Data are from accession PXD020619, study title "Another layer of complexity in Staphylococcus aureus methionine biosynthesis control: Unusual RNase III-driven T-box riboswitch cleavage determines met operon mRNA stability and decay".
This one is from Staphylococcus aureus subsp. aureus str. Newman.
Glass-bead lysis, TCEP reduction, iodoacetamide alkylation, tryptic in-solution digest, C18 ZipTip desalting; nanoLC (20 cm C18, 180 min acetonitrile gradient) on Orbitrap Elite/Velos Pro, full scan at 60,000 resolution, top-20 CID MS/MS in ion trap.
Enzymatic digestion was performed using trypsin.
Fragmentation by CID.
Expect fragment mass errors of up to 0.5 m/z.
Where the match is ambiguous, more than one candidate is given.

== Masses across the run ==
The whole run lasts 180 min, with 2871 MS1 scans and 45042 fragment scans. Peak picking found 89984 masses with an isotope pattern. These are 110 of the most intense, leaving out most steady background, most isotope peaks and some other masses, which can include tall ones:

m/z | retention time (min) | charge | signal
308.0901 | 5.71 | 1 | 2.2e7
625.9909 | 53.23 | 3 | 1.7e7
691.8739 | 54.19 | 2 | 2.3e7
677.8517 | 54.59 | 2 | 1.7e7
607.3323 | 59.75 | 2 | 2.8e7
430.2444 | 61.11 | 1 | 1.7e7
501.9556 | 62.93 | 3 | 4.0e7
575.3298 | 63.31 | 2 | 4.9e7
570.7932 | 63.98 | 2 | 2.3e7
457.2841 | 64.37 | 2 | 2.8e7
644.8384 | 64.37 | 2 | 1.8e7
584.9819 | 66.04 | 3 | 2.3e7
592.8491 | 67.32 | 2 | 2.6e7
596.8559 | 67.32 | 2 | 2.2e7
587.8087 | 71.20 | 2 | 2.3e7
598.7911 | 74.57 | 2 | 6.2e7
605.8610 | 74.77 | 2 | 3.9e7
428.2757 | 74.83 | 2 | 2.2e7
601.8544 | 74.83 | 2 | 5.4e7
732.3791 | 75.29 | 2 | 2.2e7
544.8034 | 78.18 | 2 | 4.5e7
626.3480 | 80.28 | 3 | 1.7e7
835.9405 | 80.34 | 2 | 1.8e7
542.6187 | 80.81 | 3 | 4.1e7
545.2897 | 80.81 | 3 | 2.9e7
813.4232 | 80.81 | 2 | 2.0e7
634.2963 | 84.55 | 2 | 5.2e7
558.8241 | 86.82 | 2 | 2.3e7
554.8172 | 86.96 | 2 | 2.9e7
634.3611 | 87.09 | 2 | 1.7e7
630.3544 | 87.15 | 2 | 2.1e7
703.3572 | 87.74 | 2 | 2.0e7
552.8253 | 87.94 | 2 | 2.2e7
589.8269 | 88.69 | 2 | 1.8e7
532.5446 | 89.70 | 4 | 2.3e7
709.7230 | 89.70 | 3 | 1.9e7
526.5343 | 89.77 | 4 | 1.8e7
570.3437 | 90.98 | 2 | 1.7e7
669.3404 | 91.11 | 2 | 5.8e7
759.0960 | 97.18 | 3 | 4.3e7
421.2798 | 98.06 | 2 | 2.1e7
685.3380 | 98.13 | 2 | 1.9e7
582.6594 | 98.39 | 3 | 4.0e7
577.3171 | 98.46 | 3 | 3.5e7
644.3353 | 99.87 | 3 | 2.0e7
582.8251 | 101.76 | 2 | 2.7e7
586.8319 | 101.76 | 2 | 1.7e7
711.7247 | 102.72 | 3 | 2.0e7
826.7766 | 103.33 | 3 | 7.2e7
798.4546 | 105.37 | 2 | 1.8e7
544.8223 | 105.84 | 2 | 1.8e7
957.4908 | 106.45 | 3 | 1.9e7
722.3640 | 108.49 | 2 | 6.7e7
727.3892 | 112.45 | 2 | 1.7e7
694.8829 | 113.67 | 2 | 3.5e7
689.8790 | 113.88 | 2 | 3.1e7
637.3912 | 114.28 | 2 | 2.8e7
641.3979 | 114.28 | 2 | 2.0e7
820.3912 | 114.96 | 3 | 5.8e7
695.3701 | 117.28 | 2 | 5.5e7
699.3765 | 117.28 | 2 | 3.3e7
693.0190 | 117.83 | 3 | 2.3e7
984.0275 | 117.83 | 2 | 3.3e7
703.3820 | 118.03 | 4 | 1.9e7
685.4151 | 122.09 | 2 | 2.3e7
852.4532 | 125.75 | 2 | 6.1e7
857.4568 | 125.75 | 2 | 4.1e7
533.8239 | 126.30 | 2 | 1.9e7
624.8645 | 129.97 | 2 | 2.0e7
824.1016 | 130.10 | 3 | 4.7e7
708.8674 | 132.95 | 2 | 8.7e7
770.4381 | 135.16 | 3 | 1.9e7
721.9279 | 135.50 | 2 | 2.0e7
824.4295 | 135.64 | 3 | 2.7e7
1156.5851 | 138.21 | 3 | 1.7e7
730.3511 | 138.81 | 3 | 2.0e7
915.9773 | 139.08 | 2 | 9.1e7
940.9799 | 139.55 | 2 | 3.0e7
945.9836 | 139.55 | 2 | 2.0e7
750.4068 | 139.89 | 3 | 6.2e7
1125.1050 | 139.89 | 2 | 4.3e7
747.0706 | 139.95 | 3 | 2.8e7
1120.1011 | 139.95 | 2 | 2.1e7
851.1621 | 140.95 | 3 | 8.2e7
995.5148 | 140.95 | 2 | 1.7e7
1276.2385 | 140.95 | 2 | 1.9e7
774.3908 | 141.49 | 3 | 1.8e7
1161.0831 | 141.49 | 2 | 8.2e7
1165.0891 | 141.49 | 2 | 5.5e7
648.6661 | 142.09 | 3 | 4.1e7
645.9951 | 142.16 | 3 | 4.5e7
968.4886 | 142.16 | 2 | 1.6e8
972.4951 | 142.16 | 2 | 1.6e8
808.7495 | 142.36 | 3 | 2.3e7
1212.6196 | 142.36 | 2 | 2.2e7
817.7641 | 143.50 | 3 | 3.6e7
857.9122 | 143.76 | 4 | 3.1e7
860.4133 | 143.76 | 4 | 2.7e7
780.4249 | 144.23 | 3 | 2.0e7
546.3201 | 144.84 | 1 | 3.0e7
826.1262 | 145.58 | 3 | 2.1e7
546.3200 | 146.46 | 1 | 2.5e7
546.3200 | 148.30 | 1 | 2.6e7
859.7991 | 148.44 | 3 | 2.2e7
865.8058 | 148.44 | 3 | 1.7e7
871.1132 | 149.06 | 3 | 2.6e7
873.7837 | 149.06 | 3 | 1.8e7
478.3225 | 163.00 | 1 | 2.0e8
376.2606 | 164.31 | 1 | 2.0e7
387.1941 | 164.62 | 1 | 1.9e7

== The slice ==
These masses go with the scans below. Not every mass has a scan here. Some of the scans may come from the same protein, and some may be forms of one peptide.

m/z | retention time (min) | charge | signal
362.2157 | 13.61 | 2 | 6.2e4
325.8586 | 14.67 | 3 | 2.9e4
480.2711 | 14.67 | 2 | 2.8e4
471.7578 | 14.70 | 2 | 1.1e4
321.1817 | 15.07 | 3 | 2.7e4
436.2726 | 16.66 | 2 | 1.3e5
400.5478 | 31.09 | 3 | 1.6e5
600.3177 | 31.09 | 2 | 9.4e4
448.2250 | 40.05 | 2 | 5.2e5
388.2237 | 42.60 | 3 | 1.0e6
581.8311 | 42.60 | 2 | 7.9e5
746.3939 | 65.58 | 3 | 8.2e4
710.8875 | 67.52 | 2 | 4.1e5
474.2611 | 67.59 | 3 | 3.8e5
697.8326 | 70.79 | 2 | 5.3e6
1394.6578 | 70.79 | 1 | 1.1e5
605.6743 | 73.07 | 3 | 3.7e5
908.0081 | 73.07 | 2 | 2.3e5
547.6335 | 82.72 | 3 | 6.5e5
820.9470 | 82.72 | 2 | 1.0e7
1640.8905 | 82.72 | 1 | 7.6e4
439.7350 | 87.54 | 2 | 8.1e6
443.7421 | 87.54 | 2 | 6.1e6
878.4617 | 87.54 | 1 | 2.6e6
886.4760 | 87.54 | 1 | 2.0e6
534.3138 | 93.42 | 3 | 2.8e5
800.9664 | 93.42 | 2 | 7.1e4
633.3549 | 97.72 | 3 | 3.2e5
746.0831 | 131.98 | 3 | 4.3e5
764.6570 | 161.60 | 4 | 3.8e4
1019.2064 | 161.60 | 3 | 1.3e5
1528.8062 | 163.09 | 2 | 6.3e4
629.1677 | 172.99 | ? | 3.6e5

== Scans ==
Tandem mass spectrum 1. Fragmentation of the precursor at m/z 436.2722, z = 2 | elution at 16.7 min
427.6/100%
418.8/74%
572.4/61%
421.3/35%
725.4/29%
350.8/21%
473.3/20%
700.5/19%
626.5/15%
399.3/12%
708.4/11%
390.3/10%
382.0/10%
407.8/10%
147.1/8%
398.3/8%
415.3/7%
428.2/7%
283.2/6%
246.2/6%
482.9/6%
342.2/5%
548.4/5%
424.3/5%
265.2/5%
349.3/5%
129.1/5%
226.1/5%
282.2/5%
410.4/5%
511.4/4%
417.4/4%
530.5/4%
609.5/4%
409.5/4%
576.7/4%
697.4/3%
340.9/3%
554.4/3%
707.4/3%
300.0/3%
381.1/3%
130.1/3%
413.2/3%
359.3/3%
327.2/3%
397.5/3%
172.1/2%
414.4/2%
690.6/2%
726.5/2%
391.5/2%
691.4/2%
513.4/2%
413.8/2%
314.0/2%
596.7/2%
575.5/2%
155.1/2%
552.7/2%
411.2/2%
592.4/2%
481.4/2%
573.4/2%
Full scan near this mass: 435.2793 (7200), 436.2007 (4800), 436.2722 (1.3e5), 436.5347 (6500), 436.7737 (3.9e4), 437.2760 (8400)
Shortlist:
1) GNKVNIVK, probability 99%
From: Dihydrolipoyl dehydrogenase (pdhD, P0A0E8)
Assigned peaks:
147.1  y1 +K
246.2  y2 +V
359.3  y3 +I
473.3  y4 +N
572.4  y5 +V
700.5  y6 +K
350.8  y6^2
407.8  y7^2 +N
172.1  b2 +GN
399.3  b4 +KV
513.4  b5 +N
626.5  b6 +I
725.4  b7 +V
129.1  y1-18
342.2  y3-17
554.4  y5-18
282.2  b3-18
283.2  b3-17
707.4  b7-18
708.4  b7-17
427.6  p-18^2
573.4  y5+i
726.5  b7+i

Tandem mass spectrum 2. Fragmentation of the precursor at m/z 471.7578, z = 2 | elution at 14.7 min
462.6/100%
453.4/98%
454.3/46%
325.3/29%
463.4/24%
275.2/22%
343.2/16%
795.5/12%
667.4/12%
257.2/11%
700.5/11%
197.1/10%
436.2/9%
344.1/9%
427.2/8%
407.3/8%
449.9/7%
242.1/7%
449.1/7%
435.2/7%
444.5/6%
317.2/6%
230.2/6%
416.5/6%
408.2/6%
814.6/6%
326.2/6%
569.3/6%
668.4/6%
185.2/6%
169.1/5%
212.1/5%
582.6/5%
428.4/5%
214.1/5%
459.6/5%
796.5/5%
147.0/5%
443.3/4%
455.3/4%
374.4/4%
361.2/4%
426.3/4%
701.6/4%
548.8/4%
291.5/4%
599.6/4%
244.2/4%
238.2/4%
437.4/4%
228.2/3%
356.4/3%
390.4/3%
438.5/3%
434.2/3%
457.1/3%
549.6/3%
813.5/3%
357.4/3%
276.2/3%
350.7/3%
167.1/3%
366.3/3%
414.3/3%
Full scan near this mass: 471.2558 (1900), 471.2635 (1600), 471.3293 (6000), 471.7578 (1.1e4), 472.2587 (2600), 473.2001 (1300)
Shortlist:
1) [-17.0265]-QMTQPVKK, probability 98%
From: Dihydrolipoyl dehydrogenase (pdhD, P0A0E8)
Assigned peaks:
147.0  y1 +K
275.2  y2 +K
374.4  y3 +V
700.5  y6 +TQP
569.3  b5
257.2  y2-18
813.5  y7-18
462.6  p-18^2
701.6  y6+i

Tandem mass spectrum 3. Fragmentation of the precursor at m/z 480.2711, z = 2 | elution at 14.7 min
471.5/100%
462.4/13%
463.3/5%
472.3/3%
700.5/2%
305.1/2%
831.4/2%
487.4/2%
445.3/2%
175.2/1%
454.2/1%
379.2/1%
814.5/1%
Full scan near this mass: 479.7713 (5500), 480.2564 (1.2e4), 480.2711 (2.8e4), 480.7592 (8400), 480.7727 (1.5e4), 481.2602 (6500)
Shortlist:
1) QMTQPVKK, probability 90%
From: Dihydrolipoyl dehydrogenase (pdhD, P0A0E8)
Assigned peaks:
700.5  y6
831.4  y7 +M
472.3  b4-17

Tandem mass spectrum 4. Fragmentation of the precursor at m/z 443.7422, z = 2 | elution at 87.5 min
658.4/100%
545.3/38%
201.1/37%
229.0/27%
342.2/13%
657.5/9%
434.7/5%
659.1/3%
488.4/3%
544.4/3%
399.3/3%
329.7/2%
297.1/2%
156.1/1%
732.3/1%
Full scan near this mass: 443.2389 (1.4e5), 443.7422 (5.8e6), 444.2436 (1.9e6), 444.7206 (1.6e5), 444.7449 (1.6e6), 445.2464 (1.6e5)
Shortlist:
1) DILGGFEK[+8.0142], probability 99%
From: Dihydrolipoyl dehydrogenase (pdhD, P0A0E8)
Assigned peaks:
488.4  y4
545.3  y5 +G
658.4  y6 +L
329.7  y6^2
229.0  b2 +DI
342.2  b3 +L
399.3  b4 +G
732.3  b7 +GFE
201.1  a2
434.7  p-18^2

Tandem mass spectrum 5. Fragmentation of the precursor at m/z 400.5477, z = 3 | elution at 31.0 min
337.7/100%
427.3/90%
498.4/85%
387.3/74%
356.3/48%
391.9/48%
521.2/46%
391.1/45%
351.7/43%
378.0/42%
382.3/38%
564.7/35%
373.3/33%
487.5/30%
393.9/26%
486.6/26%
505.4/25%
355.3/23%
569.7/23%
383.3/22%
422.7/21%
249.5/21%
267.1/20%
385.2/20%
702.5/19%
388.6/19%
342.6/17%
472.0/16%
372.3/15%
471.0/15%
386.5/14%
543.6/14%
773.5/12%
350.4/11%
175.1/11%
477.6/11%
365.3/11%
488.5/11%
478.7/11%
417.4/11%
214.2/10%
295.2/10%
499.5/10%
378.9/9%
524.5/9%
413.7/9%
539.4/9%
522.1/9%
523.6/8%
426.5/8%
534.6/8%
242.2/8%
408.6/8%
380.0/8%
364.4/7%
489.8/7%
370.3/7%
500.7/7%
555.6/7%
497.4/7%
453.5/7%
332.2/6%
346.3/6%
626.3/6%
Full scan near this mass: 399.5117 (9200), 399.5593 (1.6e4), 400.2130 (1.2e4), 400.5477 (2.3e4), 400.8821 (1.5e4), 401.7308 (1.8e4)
Shortlist:
1) ASK[+8.0142]FPYAANGR[+10.0083], probability 99%
From: Dihydrolipoyl dehydrogenase (pdhD, P0A0E8)
Assigned peaks:
242.2  y2 +GR[+10.0083]
356.3  y3 +N
427.3  y4 +A
498.4  y5 +A
453.5  y8^2 +FPY
521.2  y9^2 +K[+8.0142]
564.7  y10^2 +S
295.2  b3 +ASK[+8.0142]
539.4  b5 +FP
702.5  b6 +Y
351.7  b6^2
773.5  b7 +A
387.3  b7^2
422.7  b8^2 +A
499.5  y5+i

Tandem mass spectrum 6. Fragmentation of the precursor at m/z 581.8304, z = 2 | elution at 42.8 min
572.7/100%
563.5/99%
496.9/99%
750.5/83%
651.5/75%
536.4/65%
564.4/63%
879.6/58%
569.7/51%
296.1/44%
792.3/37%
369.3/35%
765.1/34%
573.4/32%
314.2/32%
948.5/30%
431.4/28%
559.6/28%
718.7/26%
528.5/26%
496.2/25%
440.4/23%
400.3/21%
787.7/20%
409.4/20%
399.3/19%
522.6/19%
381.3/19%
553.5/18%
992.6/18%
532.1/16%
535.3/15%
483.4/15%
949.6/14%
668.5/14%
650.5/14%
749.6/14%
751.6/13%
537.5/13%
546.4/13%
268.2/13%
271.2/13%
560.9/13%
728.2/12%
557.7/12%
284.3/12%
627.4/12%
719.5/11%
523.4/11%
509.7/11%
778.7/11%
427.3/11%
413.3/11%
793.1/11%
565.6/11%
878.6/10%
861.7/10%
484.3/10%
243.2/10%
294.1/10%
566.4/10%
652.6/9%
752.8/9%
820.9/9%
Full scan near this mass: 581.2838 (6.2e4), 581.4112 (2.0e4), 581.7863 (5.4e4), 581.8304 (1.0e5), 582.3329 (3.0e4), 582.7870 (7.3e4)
Shortlist:
1) GLLEVDK[+8.0142]QSR[+10.0083], probability 99%
From: Dihydrolipoyl dehydrogenase (pdhD, P0A0E8)
Assigned peaks:
400.3  y3 +QSR[+10.0083]
536.4  y4 +K[+8.0142]
651.5  y5 +D
750.5  y6 +V
879.6  y7 +E
440.4  y7^2
992.6  y8 +L
496.9  y8^2
553.5  y9^2 +L
284.3  b3 +GLL
413.3  b4 +E
627.4  b6 +VD
572.7  p-18^2
537.5  y4+i
652.6  y5+i
751.6  y6+i

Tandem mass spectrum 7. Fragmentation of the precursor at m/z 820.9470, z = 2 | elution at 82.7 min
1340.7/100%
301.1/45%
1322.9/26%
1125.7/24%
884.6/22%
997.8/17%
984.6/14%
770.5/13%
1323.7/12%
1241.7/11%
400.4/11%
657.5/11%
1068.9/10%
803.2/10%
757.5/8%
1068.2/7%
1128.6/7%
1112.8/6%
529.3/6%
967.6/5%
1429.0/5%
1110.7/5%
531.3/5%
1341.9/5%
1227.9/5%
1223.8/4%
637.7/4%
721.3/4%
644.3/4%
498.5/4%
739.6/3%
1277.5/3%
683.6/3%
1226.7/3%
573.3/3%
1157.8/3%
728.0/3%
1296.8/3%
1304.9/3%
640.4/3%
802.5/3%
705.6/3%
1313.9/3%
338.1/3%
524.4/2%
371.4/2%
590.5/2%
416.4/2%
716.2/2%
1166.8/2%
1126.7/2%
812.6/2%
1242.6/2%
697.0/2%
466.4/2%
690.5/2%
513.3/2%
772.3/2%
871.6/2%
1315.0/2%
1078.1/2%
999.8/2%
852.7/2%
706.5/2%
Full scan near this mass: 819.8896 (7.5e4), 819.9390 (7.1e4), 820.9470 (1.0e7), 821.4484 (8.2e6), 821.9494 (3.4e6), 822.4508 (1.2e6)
Shortlist:
1) VIDSTGALNLQEVPGK, probability 99%
From: Dihydrolipoyl dehydrogenase (pdhD, P0A0E8)
Assigned peaks:
301.1  y3 +PGK
400.4  y4 +V
529.3  y5 +E
770.5  y7 +LQ
884.6  y8 +N
997.8  y9 +L
1068.9  y10 +A
1125.7  y11 +G
1226.7  y12 +T
1313.9  y13 +S
1429.0  y14 +D
573.3  b6
644.3  b7 +A
757.5  b8 +L
871.6  b9 +N
984.6  b10 +L
1112.8  b11 +Q
1241.7  b12 +E
1340.7  b13 +V
640.4  y6-17
1296.8  y13-17
498.5  b5-18
739.6  b8-18
967.6  b10-17
1223.8  b12-18
1322.9  b13-18
657.5  y6 or y13^2
1126.7  y11+i
1242.6  b12+i
1315.0  y13+i
1341.9  b13+i

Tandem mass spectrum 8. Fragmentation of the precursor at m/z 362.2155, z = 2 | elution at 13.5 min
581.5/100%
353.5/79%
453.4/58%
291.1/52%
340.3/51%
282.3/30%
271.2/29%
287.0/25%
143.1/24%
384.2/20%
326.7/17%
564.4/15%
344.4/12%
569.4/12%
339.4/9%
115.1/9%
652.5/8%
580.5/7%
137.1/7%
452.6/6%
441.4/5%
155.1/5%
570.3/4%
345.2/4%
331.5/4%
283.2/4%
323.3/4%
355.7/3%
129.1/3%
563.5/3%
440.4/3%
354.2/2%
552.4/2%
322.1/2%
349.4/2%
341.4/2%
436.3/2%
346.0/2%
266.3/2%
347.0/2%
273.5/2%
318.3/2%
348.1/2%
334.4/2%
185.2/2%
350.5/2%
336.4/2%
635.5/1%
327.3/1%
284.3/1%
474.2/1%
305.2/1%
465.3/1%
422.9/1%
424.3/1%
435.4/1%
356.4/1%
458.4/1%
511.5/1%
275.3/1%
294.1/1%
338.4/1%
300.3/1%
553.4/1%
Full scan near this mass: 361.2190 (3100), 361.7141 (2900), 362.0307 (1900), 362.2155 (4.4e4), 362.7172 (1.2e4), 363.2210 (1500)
Shortlist:
1) AAQLGQK[+8.0142], probability 99%
From: Dihydrolipoyl dehydrogenase (pdhD, P0A0E8)
Assigned peaks:
155.1  y1 +K[+8.0142]
283.2  y2 +Q
340.3  y3 +G
453.4  y4 +L
581.5  y5 +Q
291.1  y5^2
652.5  y6 +A
326.7  y6^2
143.1  b2 +AA
271.2  b3 +Q
384.2  b4 +L
441.4  b5 +G
569.4  b6 +Q
137.1  y1-18
323.3  y3-17
436.3  y4-17
563.5  y5-18
564.4  y5-17
552.4  b6-17
115.1  a2
353.5  p-18^2
553.4  b6-17+i
570.3  b6+i

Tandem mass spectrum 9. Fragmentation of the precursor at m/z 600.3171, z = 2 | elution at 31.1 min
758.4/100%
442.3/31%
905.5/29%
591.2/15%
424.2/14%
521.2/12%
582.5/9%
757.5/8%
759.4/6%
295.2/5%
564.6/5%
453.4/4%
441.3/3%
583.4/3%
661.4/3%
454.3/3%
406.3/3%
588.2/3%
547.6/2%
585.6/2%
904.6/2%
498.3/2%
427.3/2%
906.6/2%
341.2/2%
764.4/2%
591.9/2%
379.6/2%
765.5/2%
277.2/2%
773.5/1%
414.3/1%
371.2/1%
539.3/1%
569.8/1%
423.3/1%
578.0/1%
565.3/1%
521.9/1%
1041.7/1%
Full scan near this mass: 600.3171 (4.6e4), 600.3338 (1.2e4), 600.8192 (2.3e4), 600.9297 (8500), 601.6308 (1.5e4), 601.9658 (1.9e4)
Same neutral mass as scan 5, at another charge and at about the same time. The peaks in common include that scan's b3, b5, b7, y4 and y8^2.
Shortlist:
1) ASK[+8.0142]FPYAANGR[+10.0083], probability 99%
From: Dihydrolipoyl dehydrogenase (pdhD, P0A0E8)
Assigned peaks:
427.3  y4
661.4  y6 +YA
758.4  y7 +P
905.5  y8 +F
453.4  y8^2
295.2  b3 +ASK[+8.0142]
442.3  b4 +F
539.3  b5 +P
773.5  b7 +YA
424.2  b4-18
521.2  y9^2 or b5-18
591.2  p-18^2
759.4  y7+i
906.6  y8+i

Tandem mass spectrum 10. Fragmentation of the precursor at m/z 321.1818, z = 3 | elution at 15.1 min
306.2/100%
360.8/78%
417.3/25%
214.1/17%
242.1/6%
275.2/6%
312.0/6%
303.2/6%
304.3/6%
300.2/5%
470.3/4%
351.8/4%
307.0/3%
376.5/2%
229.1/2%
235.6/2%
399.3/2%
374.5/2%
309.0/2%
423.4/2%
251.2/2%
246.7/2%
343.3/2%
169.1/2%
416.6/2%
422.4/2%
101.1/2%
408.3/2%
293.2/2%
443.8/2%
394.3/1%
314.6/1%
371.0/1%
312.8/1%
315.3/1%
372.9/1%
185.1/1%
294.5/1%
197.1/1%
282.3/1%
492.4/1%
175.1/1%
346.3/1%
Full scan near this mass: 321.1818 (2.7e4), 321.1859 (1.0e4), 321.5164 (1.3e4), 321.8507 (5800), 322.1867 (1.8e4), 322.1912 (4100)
Shortlist:
1) [+57.0215]-ALLHASHR, probability 85%
From: Dihydrolipoyl dehydrogenase (pdhD, P0A0E8)
Assigned peaks:
399.3  y3 +SHR
470.3  y4 +A
235.6  y4^2
360.8  y6^2 +LH
417.3  y7^2 +L
242.1  b2 +[+57.0215]-AL
246.7  b4^2 +LH
214.1  a2

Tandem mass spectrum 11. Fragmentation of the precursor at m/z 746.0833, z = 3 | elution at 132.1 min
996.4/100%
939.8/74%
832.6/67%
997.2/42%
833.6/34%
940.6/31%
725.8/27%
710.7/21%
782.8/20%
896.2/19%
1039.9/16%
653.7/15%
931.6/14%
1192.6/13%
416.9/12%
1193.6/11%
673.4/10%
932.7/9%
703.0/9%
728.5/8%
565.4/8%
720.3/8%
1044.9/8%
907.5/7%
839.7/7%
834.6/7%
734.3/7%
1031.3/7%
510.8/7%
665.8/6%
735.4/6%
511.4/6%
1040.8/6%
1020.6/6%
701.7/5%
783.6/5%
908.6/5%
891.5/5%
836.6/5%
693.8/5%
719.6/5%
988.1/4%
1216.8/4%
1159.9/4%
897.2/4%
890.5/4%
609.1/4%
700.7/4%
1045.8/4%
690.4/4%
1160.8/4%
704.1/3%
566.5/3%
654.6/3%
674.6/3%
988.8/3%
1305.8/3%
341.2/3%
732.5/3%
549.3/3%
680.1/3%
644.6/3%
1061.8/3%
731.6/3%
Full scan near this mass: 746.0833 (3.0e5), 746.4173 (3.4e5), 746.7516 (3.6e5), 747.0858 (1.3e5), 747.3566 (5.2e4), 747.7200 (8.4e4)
Shortlist:
1) [+57.0215]-TSISNIYAIGDIVPGLPLAHK, probability 80%
From: Dihydrolipoyl dehydrogenase (pdhD, P0A0E8), if the peptide is right
Assigned peaks:
565.4  y5
832.6  y8 +PGL
416.9  y8^2
931.6  y9 +V
1159.9  y11 +DI
1216.8  y12 +G
609.1  y12^2
782.8  y15^2 +YAI
896.2  y17^2 +NI
939.8  y18^2 +S
996.4  y19^2 +I
1039.9  y20^2 +S
673.4  b6
907.5  b8 +YA
1020.6  b9 +I
1192.6  b11 +GD
1305.8  b12 +I
653.7  b12^2
703.0  b13^2 +V
341.2  b3-18
890.5  b8-17
566.5  y5+i
674.6  b6+i
833.6  y8+i
908.6  b8+i
932.7  y9+i
1160.8  y11+i
1193.6  b11+i

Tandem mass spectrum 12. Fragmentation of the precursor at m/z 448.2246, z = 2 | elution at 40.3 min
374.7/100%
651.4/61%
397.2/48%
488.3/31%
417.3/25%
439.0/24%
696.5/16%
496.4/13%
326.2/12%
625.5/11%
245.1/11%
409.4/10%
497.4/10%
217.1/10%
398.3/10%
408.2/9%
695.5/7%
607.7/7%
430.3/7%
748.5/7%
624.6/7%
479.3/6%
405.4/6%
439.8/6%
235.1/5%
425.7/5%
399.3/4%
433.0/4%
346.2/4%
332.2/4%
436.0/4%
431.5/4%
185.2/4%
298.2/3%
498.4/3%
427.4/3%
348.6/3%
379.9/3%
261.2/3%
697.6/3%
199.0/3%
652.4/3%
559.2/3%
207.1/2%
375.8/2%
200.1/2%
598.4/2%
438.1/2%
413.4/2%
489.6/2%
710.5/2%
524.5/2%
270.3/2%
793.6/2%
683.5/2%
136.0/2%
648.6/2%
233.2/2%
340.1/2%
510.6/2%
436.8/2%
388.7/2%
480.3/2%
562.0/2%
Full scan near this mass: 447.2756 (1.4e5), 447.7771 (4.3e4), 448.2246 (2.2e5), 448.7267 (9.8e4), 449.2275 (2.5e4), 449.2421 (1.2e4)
Shortlist:
1) FPYAANGR, probability 99%
From: Dihydrolipoyl dehydrogenase (pdhD, P0A0E8)
Assigned peaks:
346.2  y3 +NGR
417.3  y4 +A
488.3  y5 +A
651.4  y6 +Y
326.2  y6^2
748.5  y7 +P
374.7  y7^2
245.1  b2 +FP
408.2  b3 +Y
479.3  b4 +A
217.1  a2
439.0  p-18^2
480.3  b4+i
652.4  y6+i

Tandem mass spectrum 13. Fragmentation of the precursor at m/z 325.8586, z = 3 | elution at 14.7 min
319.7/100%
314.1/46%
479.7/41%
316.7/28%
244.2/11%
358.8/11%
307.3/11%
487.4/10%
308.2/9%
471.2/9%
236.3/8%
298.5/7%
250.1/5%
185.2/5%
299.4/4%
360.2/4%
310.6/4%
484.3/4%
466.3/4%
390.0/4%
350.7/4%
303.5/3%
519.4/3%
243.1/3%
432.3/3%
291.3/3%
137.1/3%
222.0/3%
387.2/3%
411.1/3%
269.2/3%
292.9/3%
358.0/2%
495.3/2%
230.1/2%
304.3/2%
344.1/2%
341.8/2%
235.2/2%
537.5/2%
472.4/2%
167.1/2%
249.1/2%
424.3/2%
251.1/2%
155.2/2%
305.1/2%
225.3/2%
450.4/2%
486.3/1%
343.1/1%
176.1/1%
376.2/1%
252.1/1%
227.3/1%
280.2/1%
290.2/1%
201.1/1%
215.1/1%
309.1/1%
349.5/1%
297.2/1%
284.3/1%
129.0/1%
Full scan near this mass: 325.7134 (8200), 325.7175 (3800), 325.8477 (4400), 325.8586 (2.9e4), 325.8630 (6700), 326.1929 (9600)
Shortlist:
1) QMTQPVK[+8.0142]K[+8.0142], probability 99%
From: Dihydrolipoyl dehydrogenase (pdhD, P0A0E8)
Assigned peaks:
291.3  y2 +K[+8.0142]K[+8.0142]
487.4  y4 +PV
244.2  y4^2
358.8  y6^2 +TQ
471.2  b4-18
236.3  b4-18^2
319.7  p-18^3

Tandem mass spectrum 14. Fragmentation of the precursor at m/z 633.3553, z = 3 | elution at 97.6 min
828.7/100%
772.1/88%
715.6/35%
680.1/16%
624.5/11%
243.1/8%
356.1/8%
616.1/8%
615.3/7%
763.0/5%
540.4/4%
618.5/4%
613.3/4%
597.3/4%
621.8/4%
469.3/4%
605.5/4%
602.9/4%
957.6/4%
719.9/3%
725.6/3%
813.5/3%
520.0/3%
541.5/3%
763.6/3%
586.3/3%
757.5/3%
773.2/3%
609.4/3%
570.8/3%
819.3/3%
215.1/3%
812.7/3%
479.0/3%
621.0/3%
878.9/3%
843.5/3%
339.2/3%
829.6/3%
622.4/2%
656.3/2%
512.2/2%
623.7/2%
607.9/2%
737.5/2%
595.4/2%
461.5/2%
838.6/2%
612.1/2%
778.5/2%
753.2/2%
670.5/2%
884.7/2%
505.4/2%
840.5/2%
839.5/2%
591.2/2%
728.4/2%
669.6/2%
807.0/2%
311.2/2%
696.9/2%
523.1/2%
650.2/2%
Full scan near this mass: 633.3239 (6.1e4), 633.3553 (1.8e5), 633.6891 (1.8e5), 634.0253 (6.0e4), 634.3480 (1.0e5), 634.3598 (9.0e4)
Shortlist:
1) [+57.0215]-NAIIATGSRPIEIPNFK, probability 65%
From: Dihydrolipoyl dehydrogenase (pdhD, P0A0E8), if the peptide is right
Assigned peaks:
505.4  y4
957.6  y8
680.1  y12^2
715.6  y13^2 +A
772.1  y14^2 +I
828.7  y15^2 +I
243.1  b2 +[+57.0215]-NA
356.1  b3 +I
469.3  b4 +I
540.4  b5 +A
843.5  y7-17

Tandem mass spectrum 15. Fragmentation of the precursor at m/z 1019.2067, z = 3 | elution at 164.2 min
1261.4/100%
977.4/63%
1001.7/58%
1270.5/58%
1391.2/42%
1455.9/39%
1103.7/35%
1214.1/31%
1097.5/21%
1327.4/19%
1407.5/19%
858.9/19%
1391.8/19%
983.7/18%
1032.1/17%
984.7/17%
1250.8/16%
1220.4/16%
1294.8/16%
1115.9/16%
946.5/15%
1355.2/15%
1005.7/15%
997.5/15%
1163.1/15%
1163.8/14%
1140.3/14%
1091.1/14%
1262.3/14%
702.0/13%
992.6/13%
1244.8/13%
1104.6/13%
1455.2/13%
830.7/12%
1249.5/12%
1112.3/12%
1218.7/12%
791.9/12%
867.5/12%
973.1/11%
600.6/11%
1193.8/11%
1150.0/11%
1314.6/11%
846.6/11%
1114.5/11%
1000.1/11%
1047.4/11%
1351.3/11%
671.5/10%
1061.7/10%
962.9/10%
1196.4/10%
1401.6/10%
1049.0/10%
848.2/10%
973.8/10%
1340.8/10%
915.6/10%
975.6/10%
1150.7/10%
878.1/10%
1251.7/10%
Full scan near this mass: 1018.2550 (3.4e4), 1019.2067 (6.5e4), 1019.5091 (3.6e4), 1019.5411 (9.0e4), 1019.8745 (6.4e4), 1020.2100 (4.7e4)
Shortlist:
1) LVVVGGGYIGSELGTAFANFGSEVTILEGAK, probability 90%
From: Dihydrolipoyl dehydrogenase (pdhD, P0A0E8)
Assigned peaks:
830.7  y8
1103.7  y11 +GSE
1250.8  y12 +F
791.9  y15^2 +FAN
878.1  y17^2 +TA
1294.8  y26^2
915.6  b10
1244.8  b13 +SEL
702.0  b15^2 +GT
846.6  b18^2 +AFA
977.4  b20^2 +NF
1005.7  b21^2 +G
1163.1  b24^2 +SEV
1214.1  b25^2 +T
1270.5  b26^2 +I
1391.2  b28^2 +LE
1261.4  b26-18^2
1104.6  y11+i
1251.7  y12+i

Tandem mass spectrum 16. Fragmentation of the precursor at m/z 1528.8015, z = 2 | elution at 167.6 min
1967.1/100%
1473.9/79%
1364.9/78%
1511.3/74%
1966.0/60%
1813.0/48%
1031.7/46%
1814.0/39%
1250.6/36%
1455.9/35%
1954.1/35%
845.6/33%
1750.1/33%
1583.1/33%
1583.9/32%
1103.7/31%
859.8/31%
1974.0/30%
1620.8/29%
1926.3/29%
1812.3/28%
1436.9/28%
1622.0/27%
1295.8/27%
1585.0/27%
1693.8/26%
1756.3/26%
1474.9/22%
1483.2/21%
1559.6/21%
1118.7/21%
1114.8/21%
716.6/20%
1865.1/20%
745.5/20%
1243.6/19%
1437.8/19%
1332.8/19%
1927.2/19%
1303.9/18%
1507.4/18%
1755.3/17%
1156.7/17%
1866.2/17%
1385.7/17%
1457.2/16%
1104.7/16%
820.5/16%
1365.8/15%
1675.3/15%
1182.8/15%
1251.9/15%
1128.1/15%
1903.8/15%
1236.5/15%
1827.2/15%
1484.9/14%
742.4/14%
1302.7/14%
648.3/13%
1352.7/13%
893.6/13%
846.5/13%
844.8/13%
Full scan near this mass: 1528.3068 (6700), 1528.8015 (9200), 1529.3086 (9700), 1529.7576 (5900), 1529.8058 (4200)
Shortlist:
1) LVVVGGGYIGSELGTAFAN[+0.9840]FGSEVTILEGAK, probability 50%
From: Dihydrolipoyl dehydrogenase (pdhD, P0A0E8), if the peptide is right
Assigned peaks:
1103.7  y11
1250.6  y12 +F
1365.8  y13 +N[+0.9840]
1436.9  y14 +A
1583.9  y15 +F
1813.0  y18 +GTA
1156.7  y23^2
745.5  b8
1473.9  b16
1620.8  b17 +F
1954.1  b20 +AN[+0.9840]F
1455.9  b16-18
1104.7  y11+i
1437.8  y14+i
1474.9  b16+i
1585.0  y15+i
1622.0  b17+i
1814.0  y18+i

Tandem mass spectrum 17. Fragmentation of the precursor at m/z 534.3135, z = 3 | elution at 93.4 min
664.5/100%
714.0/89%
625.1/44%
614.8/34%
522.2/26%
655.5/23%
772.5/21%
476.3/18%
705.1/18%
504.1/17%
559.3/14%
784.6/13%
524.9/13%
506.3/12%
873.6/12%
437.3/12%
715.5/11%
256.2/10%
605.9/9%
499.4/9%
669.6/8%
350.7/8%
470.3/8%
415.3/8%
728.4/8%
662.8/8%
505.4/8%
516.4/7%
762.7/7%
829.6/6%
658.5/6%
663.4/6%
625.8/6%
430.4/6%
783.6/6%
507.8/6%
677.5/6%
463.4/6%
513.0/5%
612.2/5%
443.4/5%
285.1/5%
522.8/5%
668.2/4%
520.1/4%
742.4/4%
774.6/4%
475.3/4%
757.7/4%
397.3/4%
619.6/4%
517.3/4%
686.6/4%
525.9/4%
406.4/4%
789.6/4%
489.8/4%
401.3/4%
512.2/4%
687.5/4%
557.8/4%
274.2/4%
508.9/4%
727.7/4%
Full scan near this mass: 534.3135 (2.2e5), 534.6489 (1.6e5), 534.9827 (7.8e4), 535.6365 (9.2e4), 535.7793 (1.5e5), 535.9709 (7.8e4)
Shortlist:
1) SSVVNKLTGGVEGLLK, probability 99%
From: Dihydrolipoyl dehydrogenase (pdhD, P0A0E8)
Assigned peaks:
430.4  y4
559.3  y5 +E
658.5  y6 +V
715.5  y7 +G
772.5  y8 +G
873.6  y9 +T
437.3  y9^2
664.5  y13^2
714.0  y14^2 +V
476.3  y14^3
757.7  y15^2 +S
274.2  b3 +SSV
728.4  b7
829.6  b8 +T
415.3  b8^2
522.2  b11^2 +GGV
655.5  y13-18^2
705.1  y14-18^2
256.2  b3-18
470.3  b5-17 or y14-18^3
605.9  b13-18^2 or y12-18^2
614.8  b13^2 or y12^2

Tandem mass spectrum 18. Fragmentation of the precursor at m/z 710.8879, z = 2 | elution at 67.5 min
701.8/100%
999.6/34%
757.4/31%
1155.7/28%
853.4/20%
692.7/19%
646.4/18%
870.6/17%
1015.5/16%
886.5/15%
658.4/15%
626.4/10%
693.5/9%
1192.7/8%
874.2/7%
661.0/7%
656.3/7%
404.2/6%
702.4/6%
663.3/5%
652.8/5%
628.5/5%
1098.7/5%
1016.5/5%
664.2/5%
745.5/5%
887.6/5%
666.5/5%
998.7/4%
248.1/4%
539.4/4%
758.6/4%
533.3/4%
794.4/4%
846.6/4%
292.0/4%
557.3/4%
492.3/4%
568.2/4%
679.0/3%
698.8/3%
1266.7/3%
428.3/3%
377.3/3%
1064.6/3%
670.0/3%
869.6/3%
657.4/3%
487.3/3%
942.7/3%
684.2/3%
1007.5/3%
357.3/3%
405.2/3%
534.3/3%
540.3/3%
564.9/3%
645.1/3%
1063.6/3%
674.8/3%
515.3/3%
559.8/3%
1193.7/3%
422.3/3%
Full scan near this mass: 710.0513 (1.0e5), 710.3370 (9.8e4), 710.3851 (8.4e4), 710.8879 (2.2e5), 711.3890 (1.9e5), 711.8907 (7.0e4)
Shortlist:
1) EK[+8.0142]GVEIVTEAMAK[+8.0142], probability 99%
From: Dihydrolipoyl dehydrogenase (pdhD, P0A0E8)
Assigned peaks:
357.3  y3 +MAK[+8.0142]
428.3  y4 +A
557.3  y5 +E
658.4  y6 +T
757.4  y7 +V
870.6  y8 +I
999.6  y9 +E
1098.7  y10 +V
1155.7  y11 +G
422.3  b4
1064.6  b10
1266.7  b12 +MA
853.4  y8-17
404.2  b4-18
533.3  b5-18
745.5  b7-18
846.6  b8-18
646.4  b6-18 or y12^2
701.8  p-18^2
758.6  y7+i

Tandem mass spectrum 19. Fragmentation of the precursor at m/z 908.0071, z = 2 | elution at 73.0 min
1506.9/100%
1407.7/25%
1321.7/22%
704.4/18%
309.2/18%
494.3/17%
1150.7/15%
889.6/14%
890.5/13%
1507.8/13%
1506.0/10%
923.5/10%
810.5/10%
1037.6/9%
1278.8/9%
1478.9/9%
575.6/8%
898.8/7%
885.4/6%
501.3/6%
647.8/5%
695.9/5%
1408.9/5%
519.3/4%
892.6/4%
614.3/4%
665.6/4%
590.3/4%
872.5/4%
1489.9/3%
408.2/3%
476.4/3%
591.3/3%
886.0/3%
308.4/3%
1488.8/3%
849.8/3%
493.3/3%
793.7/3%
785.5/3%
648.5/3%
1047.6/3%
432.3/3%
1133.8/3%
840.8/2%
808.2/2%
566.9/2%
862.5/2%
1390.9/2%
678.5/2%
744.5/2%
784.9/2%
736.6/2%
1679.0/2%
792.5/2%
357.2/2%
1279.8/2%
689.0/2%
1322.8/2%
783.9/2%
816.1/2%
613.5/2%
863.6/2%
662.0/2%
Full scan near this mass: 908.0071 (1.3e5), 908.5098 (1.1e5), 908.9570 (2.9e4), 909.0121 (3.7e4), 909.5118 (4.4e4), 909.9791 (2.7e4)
Shortlist:
1) R[+10.0083]VIDSTGALNLQEVPGK[+8.0142], probability 99%
From: Dihydrolipoyl dehydrogenase (pdhD, P0A0E8)
Assigned peaks:
309.2  y3 +PGK[+8.0142]
408.2  y4 +V
892.6  y8
1321.7  y13
494.3  b4
810.5  b8
923.5  b9 +L
1037.6  b10 +N
1150.7  b11 +L
1278.8  b12 +Q
1407.7  b13 +E
704.4  b13^2
1506.9  b14 +V
476.4  b4-18
792.5  b8-18
1390.9  b13-17
1488.8  b14-18
1489.9  b14-17
1478.9  a14
1279.8  b12+i
1322.8  y13+i
1408.9  b13+i
1507.8  b14+i

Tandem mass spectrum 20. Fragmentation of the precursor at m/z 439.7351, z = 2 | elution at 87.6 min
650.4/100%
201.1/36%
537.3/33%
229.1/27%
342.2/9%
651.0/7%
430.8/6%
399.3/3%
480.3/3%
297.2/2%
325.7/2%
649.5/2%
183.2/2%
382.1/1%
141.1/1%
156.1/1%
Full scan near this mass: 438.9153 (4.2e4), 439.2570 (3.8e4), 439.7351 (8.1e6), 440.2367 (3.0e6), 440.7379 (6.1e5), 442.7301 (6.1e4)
Relative to scan 4, this peptide measures about 8.01 Da lighter. Recurring here: scan 4's b2, b3 and b4. Moved by the same mass: scan 4's y4 to 480.3, y5 to 537.3, y6 to 650.4.
Shortlist:
1) DILGGFEK, probability 99%
From: Dihydrolipoyl dehydrogenase (pdhD, P0A0E8)
Assigned peaks:
480.3  y4
537.3  y5 +G
650.4  y6 +L
229.1  b2 +DI
342.2  b3 +L
399.3  b4 +G
201.1  a2
430.8  p-18^2

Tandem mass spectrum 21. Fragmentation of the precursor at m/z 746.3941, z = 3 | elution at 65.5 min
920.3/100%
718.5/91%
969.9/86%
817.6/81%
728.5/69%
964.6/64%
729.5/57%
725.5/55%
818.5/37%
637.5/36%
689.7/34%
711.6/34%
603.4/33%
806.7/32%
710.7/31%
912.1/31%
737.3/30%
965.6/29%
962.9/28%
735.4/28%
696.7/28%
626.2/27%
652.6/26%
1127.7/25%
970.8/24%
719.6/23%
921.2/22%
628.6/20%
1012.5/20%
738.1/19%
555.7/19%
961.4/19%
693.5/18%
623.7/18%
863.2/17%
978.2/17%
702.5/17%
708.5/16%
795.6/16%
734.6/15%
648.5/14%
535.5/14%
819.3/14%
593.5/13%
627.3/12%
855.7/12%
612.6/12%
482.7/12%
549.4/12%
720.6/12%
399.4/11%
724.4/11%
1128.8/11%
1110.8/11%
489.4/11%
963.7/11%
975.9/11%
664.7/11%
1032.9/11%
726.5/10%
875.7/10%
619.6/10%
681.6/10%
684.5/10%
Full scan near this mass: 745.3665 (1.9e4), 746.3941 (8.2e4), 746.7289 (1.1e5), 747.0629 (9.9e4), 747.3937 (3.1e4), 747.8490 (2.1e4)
Shortlist:
1) GNKVNIVKGEAYFVDNNSLR, probability 99%
From: Dihydrolipoyl dehydrogenase (pdhD, P0A0E8)
Assigned peaks:
489.4  y4
603.4  y5 +N
718.5  y6 +D
817.6  y7 +V
964.6  y8 +F
1127.7  y9 +Y
664.7  y11^2 +EA
806.7  y14^2 +VKG
863.2  y15^2 +I
920.3  y16^2 +N
969.9  y17^2 +V
689.7  y18^3 +K
399.4  b4
725.5  b7 +NIV
1110.8  b11
637.5  b12^2 +Y
708.5  b7-17
719.6  y6+i
726.5  b7+i
818.5  y7+i
965.6  y8+i
1128.8  y9+i

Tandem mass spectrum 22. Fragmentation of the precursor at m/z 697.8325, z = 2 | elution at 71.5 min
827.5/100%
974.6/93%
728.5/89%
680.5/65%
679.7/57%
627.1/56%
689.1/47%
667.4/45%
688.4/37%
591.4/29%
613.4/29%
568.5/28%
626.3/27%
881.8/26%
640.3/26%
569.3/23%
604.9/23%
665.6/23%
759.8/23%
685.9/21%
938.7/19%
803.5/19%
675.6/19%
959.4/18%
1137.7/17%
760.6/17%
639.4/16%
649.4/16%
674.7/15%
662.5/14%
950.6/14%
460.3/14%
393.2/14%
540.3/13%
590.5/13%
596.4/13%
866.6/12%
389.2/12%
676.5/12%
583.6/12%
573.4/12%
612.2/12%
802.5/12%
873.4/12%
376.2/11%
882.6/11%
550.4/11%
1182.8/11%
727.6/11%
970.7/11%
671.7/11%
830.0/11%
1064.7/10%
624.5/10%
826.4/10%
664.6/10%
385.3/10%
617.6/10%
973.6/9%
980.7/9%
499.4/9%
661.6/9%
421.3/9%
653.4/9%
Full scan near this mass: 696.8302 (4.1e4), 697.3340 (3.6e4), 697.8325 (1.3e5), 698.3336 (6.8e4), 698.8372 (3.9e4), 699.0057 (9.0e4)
Shortlist:
1) GEAYFVDNNSLR[+10.0083], probability 99%
From: Dihydrolipoyl dehydrogenase (pdhD, P0A0E8)
Assigned peaks:
385.3  y3 +SLR[+10.0083]
499.4  y4 +N
613.4  y5 +N
728.5  y6 +D
827.5  y7 +V
974.6  y8 +F
1137.7  y9 +Y
604.9  y10^2 +A
421.3  b4
568.5  b5 +F
667.4  b6 +V
550.4  b5-18
649.4  b6-18
393.2  a4
540.3  a5
689.1  p-18^2

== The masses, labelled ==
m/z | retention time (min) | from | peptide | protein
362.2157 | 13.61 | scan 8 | AAQLGQK[+8.0142] | pdhD
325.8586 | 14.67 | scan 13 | QMTQPVK[+8.0142]K[+8.0142] | pdhD
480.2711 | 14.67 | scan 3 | QMTQPVKK | pdhD
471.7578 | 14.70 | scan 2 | [-17.0265]-QMTQPVKK | pdhD
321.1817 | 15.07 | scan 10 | [+57.0215]-ALLHASHR | pdhD
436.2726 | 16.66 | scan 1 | GNKVNIVK | pdhD
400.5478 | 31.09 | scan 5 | ASK[+8.0142]FPYAANGR[+10.0083] | pdhD
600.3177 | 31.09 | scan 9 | ASK[+8.0142]FPYAANGR[+10.0083] | pdhD
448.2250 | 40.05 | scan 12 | FPYAANGR | pdhD
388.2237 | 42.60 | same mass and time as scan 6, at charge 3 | GLLEVDK[+8.0142]QSR[+10.0083] | pdhD
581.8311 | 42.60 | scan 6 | GLLEVDK[+8.0142]QSR[+10.0083] | pdhD
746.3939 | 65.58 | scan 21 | GNKVNIVKGEAYFVDNNSLR | pdhD
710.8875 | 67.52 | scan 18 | EK[+8.0142]GVEIVTEAMAK[+8.0142] | pdhD
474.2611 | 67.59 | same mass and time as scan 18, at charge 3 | EK[+8.0142]GVEIVTEAMAK[+8.0142] | pdhD
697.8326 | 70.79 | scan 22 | GEAYFVDNNSLR[+10.0083] | pdhD
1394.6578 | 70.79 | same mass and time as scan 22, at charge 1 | GEAYFVDNNSLR[+10.0083] | pdhD
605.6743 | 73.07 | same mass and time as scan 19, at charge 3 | R[+10.0083]VIDSTGALNLQEVPGK[+8.0142] | pdhD
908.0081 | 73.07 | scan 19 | R[+10.0083]VIDSTGALNLQEVPGK[+8.0142] | pdhD
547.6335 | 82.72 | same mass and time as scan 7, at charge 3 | VIDSTGALNLQEVPGK | pdhD
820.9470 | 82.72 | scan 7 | VIDSTGALNLQEVPGK | pdhD
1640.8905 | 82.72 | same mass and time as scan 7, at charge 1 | VIDSTGALNLQEVPGK | pdhD
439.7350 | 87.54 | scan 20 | DILGGFEK | pdhD
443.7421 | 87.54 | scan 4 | DILGGFEK[+8.0142] | pdhD
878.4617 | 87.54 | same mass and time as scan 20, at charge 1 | DILGGFEK | pdhD
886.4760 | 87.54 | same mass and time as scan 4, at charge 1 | DILGGFEK[+8.0142] | pdhD
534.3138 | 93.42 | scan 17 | SSVVNKLTGGVEGLLK | pdhD
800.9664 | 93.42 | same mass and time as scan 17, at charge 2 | SSVVNKLTGGVEGLLK | pdhD
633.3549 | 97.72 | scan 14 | [+57.0215]-NAIIATGSRPIEIPNFK (uncertain) | pdhD, if the peptide is right
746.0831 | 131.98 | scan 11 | [+57.0215]-TSISNIYAIGDIVPGLPLAHK (uncertain) | pdhD, if the peptide is right
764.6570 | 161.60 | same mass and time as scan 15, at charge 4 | LVVVGGGYIGSELGTAFANFGSEVTILEGAK | pdhD
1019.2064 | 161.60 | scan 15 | LVVVGGGYIGSELGTAFANFGSEVTILEGAK | pdhD
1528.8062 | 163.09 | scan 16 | LVVVGGGYIGSELGTAFAN[+0.9840]FGSEVTILEGAK (uncertain) | pdhD, if the peptide is right
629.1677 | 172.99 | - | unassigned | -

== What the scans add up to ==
- Scans 1, 2, 3, 4, 5, 6, 7, 8, 9, 10, 12, 13, 15, 17, 18, 19, 20, 21 and 22: 15 peptides of Dihydrolipoyl dehydrogenase (pdhD, P0A0E8). These scans cover residues 28-34, 57-64, 93-128, 162-225, 229-241, 294-303 and 377-387 of its 468 residues. Scans 11, 14 and 16 may belong here too.